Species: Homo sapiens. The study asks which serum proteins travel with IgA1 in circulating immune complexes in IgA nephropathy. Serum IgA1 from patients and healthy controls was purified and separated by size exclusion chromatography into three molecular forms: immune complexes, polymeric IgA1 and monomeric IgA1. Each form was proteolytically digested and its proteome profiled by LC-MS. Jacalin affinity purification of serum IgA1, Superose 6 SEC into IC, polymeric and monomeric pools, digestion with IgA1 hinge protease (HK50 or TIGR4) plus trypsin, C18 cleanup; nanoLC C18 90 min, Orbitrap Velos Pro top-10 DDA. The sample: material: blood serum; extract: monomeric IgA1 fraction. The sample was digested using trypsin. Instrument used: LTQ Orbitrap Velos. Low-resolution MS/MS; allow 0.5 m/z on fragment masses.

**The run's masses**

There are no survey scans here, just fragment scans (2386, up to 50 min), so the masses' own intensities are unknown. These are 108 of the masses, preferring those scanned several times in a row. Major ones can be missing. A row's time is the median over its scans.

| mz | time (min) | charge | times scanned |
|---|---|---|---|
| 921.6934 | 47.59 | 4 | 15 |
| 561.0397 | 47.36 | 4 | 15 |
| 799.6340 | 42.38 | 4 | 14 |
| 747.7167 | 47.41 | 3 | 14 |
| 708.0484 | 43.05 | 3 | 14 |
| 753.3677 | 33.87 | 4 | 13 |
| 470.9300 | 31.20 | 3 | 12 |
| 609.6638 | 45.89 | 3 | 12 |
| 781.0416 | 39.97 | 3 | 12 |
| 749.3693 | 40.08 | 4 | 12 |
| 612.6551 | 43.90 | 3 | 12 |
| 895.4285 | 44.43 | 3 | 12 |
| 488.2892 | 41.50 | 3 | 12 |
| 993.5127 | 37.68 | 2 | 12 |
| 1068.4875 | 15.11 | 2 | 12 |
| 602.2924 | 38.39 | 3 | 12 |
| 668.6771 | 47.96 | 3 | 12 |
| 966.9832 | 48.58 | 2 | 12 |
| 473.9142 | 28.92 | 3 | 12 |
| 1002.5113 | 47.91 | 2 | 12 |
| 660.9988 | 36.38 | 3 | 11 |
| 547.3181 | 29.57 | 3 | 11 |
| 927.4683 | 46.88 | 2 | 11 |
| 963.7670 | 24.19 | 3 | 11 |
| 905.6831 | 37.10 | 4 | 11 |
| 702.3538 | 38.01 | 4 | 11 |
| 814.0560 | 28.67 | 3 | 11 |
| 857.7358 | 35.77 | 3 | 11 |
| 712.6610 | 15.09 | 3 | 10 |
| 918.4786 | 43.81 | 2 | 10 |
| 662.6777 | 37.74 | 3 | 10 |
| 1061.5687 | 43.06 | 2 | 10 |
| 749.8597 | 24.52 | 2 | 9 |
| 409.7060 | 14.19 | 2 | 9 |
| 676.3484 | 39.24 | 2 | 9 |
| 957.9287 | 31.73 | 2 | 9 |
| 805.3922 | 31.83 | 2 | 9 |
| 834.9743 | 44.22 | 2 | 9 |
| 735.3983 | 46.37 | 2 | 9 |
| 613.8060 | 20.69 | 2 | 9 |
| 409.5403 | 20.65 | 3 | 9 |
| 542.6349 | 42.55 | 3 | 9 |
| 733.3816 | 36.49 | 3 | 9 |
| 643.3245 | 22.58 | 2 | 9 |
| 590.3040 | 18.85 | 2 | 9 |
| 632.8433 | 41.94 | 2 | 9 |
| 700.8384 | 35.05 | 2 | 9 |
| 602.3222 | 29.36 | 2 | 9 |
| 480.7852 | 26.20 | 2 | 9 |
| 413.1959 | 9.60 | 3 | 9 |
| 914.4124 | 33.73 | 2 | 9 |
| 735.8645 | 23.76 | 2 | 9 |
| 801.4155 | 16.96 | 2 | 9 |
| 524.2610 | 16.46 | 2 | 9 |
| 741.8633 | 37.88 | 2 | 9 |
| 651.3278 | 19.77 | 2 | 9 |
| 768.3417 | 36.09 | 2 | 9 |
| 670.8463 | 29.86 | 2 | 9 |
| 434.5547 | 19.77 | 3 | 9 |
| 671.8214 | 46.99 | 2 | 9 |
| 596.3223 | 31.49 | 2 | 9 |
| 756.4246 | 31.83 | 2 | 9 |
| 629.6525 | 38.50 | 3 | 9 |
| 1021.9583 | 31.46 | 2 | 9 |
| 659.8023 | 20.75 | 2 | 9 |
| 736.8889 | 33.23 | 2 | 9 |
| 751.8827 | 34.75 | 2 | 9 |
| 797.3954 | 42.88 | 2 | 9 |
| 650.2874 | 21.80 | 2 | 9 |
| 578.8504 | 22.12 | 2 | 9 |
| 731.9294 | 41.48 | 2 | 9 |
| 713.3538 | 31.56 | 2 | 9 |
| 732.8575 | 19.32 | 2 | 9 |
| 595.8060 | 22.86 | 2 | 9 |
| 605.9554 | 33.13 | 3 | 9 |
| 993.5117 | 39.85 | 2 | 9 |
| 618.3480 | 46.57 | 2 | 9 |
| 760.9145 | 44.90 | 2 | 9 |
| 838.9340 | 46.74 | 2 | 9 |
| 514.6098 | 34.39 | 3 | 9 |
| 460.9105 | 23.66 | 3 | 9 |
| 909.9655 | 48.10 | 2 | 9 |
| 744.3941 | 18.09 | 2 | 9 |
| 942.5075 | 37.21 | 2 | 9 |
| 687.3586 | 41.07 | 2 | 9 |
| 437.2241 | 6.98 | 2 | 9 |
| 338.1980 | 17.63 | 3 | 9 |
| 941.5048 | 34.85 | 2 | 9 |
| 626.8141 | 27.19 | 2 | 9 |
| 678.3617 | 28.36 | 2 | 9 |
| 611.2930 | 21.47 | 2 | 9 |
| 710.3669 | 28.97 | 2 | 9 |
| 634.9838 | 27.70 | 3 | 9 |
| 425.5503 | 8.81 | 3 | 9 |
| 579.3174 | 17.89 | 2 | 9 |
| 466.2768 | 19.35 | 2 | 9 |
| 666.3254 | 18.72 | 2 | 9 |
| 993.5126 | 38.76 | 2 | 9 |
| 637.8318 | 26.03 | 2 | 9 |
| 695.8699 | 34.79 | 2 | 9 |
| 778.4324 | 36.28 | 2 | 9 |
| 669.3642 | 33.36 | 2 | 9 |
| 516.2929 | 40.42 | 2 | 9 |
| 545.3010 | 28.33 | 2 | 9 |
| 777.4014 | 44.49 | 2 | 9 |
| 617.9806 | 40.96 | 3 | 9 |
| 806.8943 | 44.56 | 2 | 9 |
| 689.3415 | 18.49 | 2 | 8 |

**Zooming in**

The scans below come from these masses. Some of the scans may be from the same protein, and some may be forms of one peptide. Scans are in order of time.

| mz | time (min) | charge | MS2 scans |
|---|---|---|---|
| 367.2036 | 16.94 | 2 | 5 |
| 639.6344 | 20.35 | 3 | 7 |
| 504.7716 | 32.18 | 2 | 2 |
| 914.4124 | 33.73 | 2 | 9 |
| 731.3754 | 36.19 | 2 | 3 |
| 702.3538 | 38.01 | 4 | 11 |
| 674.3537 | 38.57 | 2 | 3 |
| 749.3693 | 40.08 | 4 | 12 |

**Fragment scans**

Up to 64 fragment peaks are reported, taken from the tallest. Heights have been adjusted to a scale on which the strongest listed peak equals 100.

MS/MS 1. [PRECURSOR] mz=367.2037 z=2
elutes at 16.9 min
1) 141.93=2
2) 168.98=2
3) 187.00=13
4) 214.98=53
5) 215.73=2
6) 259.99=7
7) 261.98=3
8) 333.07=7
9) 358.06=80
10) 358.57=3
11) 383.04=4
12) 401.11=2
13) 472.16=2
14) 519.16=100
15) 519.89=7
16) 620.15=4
Peak annotations: 620.15 is y6, 358.06 is precursor-H2O++
Top candidate: LGAGYPR
Confidence: doubtful

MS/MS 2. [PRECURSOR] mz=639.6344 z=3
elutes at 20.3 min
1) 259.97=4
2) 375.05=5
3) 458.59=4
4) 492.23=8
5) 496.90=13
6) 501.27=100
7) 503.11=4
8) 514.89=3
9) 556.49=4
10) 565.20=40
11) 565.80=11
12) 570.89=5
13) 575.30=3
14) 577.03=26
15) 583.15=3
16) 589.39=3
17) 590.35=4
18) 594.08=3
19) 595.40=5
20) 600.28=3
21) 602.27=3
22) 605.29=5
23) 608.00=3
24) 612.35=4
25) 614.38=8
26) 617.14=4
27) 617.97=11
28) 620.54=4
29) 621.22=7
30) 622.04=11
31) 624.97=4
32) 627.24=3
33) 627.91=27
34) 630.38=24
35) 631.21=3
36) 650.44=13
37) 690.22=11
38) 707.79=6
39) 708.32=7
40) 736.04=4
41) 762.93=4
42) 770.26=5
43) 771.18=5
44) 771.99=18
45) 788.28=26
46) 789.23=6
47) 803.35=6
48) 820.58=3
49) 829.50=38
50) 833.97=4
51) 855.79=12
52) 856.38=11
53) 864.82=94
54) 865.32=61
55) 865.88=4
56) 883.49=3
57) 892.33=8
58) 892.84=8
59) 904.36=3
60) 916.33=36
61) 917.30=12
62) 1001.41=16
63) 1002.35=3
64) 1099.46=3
Peak annotations: 575.30 is y5, 690.22 is y6 +D, 803.35 is y7 +I, 904.36 is y8 +T, 1001.41 is y9 +P, 501.27 is y9++, 565.20 is y10++ +K, 622.04 is y11++ +L, 650.44 is y12++ +G, 707.79 is y13++ +D, 771.99 is y14++ +Q, 829.50 is y15++ +D, 864.82 is y16++ +A, 577.03 is y16+++, 259.97 is b3 +GMA, 375.05 is b4 +D, 503.11 is b5 +Q, 788.28 is b8 +DGL, 916.33 is b9 +K, 614.38 is b12++ +PTI, 736.04 is b14++ +DK, 892.33 is b17++ +PSE, 492.23 is y9-H2O++, 855.79 is y16-H2O++, 770.26 is b8-H2O, 789.23 is b8 isotope, 917.30 is b9 isotope, 1002.35 is y9 isotope
Top candidate: GMADQDGLKPTIDKPSED
Confidence: confident

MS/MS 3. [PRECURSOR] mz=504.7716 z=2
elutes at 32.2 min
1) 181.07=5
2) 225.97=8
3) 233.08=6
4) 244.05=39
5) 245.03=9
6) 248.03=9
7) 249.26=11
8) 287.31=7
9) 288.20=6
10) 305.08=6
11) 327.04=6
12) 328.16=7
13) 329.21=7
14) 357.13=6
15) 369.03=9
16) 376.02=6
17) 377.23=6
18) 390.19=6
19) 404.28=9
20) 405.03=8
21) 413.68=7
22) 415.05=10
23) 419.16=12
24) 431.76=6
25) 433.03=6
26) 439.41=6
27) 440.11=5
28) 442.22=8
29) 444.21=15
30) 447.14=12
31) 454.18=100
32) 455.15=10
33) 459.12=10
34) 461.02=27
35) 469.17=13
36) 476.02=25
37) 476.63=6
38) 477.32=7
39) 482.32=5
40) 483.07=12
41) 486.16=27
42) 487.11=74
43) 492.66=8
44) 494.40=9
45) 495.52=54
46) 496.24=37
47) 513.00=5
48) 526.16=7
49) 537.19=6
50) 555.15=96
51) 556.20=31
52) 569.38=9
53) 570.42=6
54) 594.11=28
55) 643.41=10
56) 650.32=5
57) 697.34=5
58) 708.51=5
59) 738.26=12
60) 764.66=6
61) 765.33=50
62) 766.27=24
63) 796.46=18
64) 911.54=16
Peak annotations: 244.05 is y2 +PK, 357.13 is y3 +I, 454.18 is y4 +P, 569.38 is y5 +D, 796.46 is y7 +NL, 911.54 is y8 +D, 327.04 is b3 +PDN, 440.11 is b4 +L, 555.15 is b5 +D, 765.33 is b7 +PI, 537.19 is b5-H2O, 495.52 is precursor-H2O++, 455.15 is y4 isotope, 556.20 is b5 isotope, 766.27 is b7 isotope
Top candidate: PDNLDPIPK
Confidence: confident

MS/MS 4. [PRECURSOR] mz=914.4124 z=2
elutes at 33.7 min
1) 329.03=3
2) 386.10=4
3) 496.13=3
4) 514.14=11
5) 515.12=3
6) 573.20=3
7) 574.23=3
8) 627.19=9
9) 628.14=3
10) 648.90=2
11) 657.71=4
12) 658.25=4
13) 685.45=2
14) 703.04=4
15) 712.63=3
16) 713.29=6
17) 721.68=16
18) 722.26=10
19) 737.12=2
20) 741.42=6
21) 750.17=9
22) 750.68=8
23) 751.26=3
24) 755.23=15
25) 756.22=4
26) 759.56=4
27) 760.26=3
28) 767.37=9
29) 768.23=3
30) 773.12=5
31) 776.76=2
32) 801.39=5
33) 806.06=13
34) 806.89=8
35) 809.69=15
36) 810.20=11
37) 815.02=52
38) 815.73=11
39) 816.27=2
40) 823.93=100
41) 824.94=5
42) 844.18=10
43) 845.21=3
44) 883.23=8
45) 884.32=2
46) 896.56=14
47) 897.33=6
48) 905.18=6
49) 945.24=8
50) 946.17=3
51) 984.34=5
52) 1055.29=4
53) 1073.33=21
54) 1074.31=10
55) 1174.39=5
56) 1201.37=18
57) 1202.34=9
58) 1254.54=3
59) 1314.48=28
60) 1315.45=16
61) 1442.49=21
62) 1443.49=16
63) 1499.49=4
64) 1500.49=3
Peak annotations: no ion series assigned
Top candidate: unidentified

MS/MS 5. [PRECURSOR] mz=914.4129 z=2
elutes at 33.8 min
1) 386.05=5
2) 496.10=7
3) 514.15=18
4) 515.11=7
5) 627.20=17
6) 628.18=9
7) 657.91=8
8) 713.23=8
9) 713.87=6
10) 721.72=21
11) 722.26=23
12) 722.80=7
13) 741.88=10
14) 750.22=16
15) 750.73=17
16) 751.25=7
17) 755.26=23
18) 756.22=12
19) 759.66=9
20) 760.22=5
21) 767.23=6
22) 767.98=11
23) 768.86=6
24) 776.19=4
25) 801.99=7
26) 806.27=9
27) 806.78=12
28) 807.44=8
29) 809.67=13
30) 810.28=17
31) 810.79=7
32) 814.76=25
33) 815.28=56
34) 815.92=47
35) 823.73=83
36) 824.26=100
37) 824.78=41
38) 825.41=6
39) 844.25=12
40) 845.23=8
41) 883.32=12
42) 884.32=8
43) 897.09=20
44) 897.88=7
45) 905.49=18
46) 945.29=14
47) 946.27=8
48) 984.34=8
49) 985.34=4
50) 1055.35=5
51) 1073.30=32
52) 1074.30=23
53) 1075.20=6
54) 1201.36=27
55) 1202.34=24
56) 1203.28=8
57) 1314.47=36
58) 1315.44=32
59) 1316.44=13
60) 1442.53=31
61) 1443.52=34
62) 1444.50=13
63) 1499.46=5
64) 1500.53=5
Peak annotations: no ion series assigned
Top candidate: not identified

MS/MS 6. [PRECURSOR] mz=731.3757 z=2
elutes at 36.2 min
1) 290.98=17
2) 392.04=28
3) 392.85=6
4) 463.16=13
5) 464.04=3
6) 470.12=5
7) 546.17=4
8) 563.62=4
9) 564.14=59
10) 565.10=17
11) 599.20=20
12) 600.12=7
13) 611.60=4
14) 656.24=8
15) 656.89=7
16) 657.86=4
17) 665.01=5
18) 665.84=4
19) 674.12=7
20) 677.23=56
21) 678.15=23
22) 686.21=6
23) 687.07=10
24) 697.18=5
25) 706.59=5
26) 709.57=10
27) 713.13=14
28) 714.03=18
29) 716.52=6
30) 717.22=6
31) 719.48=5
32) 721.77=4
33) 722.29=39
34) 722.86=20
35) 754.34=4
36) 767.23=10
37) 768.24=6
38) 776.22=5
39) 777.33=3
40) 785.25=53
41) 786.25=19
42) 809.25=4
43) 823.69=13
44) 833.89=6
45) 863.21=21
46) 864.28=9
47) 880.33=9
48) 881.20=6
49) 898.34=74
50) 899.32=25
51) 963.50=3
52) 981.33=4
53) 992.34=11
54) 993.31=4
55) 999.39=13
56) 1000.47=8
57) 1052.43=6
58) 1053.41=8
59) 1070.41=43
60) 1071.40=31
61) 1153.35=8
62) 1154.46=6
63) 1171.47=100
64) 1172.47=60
Peak annotations: 290.98 is y3 +SAN, 392.04 is y4 +T, 463.16 is y5 +A, 564.14 is y6 +T, 677.23 is y7 +I, 776.22 is y8 +V, 863.21 is y9 +S, 992.34 is y10 +E, 470.12 is b4, 599.20 is b5 +E, 686.21 is b6 +S, 785.25 is b7 +V, 898.34 is b8 +I, 999.39 is b9 +T, 1070.41 is b10 +A, 1171.47 is b11 +T, 546.17 is y6-H2O, 767.23 is b7-H2O, 880.33 is b8-H2O, 981.33 is b9-H2O, 1052.43 is b10-H2O, 1053.41 is b10-NH3, 722.29 is precursor-H2O++, 392.85 is y4 isotope, 464.04 is y5 isotope, 565.10 is y6 isotope, 600.12 is b5 isotope, 678.15 is y7 isotope, 786.25 is b7 isotope, 864.28 is y9 isotope, 881.20 is b8-H2O isotope, 899.32 is b8 isotope, 993.31 is y10 isotope, 1000.47 is b9 isotope, 1071.40 is b10 isotope, 1172.47 is b11 isotope
Top candidate: LDQIESVITATSAN
Confidence: confident

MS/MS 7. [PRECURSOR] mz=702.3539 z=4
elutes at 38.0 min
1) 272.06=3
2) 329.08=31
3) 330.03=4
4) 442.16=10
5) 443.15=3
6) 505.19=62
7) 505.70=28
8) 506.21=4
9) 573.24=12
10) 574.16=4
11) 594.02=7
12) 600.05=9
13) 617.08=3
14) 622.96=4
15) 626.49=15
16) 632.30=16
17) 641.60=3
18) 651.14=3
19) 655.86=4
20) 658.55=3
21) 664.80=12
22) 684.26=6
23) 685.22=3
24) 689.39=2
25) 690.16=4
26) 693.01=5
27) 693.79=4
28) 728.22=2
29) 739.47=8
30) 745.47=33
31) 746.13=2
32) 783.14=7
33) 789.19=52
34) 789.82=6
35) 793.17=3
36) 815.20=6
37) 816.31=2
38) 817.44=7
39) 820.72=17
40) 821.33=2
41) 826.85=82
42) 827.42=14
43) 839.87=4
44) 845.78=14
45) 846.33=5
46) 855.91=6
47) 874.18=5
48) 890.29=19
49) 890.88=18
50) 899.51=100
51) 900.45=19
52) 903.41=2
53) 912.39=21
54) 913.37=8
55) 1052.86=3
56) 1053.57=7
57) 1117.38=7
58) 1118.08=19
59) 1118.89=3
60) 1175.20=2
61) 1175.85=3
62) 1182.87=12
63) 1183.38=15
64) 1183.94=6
Peak annotations: 272.06 is y2 +PR, 329.08 is y3 +G, 442.16 is y4 +L, 573.24 is y5 +M, 912.39 is y8 +PLE, 505.19 is y9++ +P, 826.85 is y15++, 728.22 is b7, 855.91 is b16++, 899.51 is b17++ +S, 632.30 is b18+++ +P, 664.80 is b19+++ +P, 1052.86 is b20++ +L, 1117.38 is b21++ +E, 745.47 is b21+++, 1183.38 is b22++ +M, 789.19 is b22+++, 845.78 is b24+++ +LG, 684.26 is y6-H2O, 890.29 is b17-H2O++, 600.05 is b6 or b17+++, 443.15 is y4 isotope, 574.16 is y5 isotope, 913.37 is y8 isotope
Top candidate: ADQDGLKPTIDKPSEDSPPLEMLGPR
Confidence: confident

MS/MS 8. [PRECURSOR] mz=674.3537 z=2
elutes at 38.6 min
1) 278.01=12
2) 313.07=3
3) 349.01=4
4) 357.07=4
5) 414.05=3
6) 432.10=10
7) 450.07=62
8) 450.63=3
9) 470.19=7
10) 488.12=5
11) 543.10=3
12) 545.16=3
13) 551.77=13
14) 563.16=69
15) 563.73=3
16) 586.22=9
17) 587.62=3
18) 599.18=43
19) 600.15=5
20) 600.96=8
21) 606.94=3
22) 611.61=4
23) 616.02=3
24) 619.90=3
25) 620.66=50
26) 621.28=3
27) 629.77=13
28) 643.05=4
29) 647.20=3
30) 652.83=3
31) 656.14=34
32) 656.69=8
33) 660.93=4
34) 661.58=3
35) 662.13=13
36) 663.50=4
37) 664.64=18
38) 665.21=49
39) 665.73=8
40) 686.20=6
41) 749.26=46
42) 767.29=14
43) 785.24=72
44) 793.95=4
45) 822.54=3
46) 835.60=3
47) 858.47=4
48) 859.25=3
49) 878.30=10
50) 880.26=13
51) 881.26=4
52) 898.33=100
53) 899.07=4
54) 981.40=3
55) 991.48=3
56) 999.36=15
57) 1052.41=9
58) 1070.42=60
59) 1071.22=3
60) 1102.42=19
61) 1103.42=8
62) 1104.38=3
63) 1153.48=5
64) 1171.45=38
Against scan 6, this peptide measures about 114.04 Da lighter. Shared peaks include scan 6's b4, b5, b6, b7, b8, b9, b10 and b11. Shifted by that mass: scan 6's y4 to 278.01 (y3 here), y5 to 349.01 (y4 here), y6 to 450.07 (y5 here), y7 to 563.16 (y6 here), y8 to 662.13 (y7 here).
Peak annotations: 278.01 is y3 +TSA, 349.01 is y4 +A, 450.07 is y5 +T, 563.16 is y6 +I, 662.13 is y7 +V, 749.26 is y8 +S, 878.30 is y9 +E, 991.48 is y10 +I, 357.07 is b3 +LDQ, 470.19 is b4 +I, 599.18 is b5 +E, 686.20 is b6 +S, 785.24 is b7 +V, 898.33 is b8 +I, 999.36 is b9 +T, 1070.42 is b10 +A, 1171.45 is b11 +T, 432.10 is y5-H2O, 545.16 is y6-H2O, 1102.42 is y11-NH3, 767.29 is b7-H2O, 880.26 is b8-H2O, 981.40 is b9-H2O, 1052.41 is b10-H2O, 1153.48 is b11-H2O, 665.21 is precursor-H2O++, 600.15 is b5 isotope, 1071.22 is b10 isotope, 1103.42 is y11-NH3 isotope
Top candidate: LDQIESVITATSA
Confidence: confident

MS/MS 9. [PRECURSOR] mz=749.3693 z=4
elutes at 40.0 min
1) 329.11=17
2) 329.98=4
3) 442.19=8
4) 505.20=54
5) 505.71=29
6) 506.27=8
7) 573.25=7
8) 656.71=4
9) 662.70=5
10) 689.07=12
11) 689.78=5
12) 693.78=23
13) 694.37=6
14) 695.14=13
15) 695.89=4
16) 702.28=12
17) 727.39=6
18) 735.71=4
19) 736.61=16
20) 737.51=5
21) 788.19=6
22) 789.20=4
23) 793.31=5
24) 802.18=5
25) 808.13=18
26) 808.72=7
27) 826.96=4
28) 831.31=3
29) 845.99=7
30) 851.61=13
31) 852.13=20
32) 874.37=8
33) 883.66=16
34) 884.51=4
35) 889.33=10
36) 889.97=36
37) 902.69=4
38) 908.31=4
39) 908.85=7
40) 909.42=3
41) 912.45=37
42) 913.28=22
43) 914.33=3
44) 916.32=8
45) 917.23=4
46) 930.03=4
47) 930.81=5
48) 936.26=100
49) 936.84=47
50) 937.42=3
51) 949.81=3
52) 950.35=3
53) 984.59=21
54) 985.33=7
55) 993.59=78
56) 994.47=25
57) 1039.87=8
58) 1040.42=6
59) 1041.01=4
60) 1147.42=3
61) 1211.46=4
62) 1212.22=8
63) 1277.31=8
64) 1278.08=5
Against scan 7, this peptide measures about 188.06 Da heavier. The peaks in common include that scan's y3, y4, y5, y8, y9++ and y15++. Moved by the same mass, divided by the ion's charge: that scan's b7 to 916.32 (b9 here), b16++ to 949.81 (b18++ here), b17++ to 993.59 (b19++ here), b18+++ to 695.14 (b20+++ here), b21+++ to 808.13 (b23+++ here).
Peak annotations: 329.11 is y3 +GPR, 442.19 is y4 +L, 573.25 is y5 +M, 702.28 is y6 +E, 912.45 is y8 +PL, 505.20 is y9++ +P, 826.96 is y15++, 1039.87 is y19++, 693.78 is y19+++, 736.61 is y20+++ +K, 936.26 is y26+++, 788.19 is b8, 916.32 is b9 +K, 949.81 is b18++, 993.59 is b19++ +S, 695.14 is b20+++ +P, 808.13 is b23+++ +PLE, 1277.31 is b24++ +M, 889.33 is b25+++ +L, 984.59 is b19-H2O++, 789.20 is b8 isotope, 913.28 is y8 isotope, 917.23 is b9 isotope
Top candidate: GMADQDGLKPTIDKPSEDSPPLEMLGPR
Confidence: confident

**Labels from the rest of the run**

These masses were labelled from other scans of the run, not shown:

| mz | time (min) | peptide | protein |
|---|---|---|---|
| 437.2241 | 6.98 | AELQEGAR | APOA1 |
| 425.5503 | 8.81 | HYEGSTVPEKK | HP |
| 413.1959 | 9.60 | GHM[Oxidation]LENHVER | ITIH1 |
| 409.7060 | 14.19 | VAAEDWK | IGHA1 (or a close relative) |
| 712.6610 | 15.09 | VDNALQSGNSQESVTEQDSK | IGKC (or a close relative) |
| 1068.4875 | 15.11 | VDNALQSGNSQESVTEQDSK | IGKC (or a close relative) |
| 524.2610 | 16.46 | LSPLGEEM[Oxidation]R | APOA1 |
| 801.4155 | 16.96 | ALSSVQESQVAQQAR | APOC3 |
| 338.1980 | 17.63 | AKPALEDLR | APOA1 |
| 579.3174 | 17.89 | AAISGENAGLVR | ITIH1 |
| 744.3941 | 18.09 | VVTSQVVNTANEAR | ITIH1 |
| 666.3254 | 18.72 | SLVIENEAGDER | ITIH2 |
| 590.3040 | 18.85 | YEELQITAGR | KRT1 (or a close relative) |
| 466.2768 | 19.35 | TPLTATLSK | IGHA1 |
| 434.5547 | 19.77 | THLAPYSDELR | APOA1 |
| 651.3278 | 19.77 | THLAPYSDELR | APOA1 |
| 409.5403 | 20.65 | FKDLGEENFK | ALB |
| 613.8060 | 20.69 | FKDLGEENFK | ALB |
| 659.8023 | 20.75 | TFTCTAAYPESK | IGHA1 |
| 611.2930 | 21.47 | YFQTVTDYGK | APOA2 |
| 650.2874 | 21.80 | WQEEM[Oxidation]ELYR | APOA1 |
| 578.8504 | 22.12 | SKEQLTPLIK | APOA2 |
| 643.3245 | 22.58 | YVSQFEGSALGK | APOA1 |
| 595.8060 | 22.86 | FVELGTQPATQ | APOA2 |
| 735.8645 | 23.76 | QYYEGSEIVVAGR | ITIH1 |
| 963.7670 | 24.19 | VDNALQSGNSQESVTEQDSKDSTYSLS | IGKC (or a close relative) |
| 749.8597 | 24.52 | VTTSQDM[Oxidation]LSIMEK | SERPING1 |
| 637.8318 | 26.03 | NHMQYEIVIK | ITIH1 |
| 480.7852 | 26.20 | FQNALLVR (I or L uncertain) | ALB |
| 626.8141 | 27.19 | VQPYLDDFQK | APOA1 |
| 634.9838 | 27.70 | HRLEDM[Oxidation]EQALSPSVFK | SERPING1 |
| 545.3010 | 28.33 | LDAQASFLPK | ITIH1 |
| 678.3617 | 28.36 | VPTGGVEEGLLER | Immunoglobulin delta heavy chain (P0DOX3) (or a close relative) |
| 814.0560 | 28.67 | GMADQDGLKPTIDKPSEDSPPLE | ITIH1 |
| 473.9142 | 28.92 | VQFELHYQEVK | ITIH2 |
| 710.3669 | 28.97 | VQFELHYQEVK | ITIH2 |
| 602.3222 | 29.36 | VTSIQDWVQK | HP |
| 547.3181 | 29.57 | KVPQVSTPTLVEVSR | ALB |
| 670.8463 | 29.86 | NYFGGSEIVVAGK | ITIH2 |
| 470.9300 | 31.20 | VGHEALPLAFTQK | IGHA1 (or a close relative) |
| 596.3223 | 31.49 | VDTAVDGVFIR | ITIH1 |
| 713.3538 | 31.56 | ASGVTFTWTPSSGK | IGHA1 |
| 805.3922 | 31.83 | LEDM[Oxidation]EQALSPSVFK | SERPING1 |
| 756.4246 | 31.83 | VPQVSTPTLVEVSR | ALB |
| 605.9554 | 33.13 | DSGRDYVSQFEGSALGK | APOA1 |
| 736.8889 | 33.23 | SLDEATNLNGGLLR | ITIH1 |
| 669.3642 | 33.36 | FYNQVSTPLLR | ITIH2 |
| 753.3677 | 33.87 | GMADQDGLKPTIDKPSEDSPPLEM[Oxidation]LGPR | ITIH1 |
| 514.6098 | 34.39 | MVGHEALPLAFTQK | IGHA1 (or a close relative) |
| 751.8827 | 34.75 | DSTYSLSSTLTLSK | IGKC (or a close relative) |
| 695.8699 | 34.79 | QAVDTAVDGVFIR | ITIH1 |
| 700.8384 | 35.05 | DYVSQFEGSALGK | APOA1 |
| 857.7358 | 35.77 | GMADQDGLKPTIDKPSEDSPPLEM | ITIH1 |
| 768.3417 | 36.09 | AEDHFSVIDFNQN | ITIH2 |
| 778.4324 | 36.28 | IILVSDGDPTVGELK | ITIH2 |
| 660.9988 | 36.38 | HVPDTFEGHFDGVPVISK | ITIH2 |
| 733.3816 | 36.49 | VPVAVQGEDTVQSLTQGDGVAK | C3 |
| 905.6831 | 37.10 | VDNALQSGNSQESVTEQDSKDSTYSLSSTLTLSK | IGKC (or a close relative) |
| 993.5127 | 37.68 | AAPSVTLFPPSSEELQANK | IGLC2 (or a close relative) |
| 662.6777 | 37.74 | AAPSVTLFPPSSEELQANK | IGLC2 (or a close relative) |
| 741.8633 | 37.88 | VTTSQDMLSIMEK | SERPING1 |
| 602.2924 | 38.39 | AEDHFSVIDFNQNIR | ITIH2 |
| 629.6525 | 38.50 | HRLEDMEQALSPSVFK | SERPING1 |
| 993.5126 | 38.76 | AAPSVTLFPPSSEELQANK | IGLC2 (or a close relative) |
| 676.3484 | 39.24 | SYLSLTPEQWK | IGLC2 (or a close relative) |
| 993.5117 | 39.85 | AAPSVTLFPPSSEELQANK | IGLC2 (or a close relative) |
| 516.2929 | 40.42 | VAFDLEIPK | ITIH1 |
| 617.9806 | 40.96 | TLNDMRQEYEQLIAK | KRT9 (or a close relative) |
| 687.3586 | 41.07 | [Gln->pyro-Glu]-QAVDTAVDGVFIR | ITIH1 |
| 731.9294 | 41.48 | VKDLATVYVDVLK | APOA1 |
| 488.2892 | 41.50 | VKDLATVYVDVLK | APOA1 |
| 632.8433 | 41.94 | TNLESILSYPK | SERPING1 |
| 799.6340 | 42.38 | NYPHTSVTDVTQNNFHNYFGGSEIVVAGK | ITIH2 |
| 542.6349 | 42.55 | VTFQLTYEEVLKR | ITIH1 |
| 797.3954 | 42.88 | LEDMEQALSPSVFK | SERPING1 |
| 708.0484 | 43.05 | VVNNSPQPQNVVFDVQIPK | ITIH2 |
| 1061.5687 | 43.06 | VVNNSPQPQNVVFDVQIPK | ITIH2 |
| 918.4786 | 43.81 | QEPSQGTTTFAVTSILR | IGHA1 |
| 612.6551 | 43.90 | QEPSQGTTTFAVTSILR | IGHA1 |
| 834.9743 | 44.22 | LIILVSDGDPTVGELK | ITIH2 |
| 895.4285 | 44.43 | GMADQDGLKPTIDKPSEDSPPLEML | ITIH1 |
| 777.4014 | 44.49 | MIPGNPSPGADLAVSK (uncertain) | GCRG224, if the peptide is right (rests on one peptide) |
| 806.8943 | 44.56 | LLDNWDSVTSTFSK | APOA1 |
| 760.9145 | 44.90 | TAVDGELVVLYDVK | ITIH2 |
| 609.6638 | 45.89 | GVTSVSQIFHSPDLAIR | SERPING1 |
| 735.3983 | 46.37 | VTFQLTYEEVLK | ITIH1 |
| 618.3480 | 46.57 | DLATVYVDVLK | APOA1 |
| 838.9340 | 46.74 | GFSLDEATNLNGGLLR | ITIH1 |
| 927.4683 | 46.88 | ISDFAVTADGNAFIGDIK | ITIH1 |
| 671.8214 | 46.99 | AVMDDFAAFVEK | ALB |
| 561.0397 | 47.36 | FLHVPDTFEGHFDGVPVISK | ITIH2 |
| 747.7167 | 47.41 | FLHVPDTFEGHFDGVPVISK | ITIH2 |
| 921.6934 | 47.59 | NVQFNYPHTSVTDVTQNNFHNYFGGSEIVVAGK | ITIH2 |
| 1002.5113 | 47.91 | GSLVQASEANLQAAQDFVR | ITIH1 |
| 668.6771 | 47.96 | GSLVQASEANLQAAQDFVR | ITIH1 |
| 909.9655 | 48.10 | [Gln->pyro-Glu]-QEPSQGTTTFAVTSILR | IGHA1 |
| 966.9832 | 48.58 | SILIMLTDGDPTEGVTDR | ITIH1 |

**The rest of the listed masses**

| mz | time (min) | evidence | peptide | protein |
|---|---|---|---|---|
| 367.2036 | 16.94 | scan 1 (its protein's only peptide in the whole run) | LGAGYPR (only a guess) | NAV3, if the peptide is right (rests on one peptide) |
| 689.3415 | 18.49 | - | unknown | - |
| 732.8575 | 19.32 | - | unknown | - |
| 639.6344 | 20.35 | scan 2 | GMADQDGLKPTIDKPSED | ITIH1 |
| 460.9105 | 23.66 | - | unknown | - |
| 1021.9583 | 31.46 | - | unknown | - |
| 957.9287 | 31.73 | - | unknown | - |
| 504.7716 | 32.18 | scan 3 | PDNLDPIPK | ITIH2 |
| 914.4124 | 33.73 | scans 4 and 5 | unknown | - |
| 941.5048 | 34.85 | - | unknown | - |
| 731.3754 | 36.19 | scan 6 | LDQIESVITATSAN | ITIH2 |
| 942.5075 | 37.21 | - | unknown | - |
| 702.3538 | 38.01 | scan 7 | ADQDGLKPTIDKPSEDSPPLEMLGPR | ITIH1 |
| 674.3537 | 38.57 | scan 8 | LDQIESVITATSA | ITIH2 |
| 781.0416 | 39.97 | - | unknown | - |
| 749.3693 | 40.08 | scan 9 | GMADQDGLKPTIDKPSEDSPPLEMLGPR | ITIH1 |

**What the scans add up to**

- Scans 2, 7 and 9: 3 peptides of Inter-alpha-trypsin inhibitor heavy chain H1 (ITIH1, P19827). These scans cover residues 613-640 of its 911 residues.
- Scans 3, 6 and 8: 3 peptides of Inter-alpha-trypsin inhibitor heavy chain H2 (ITIH2, P19823). These scans cover residues 301-309 and 538-551 of its 946 residues.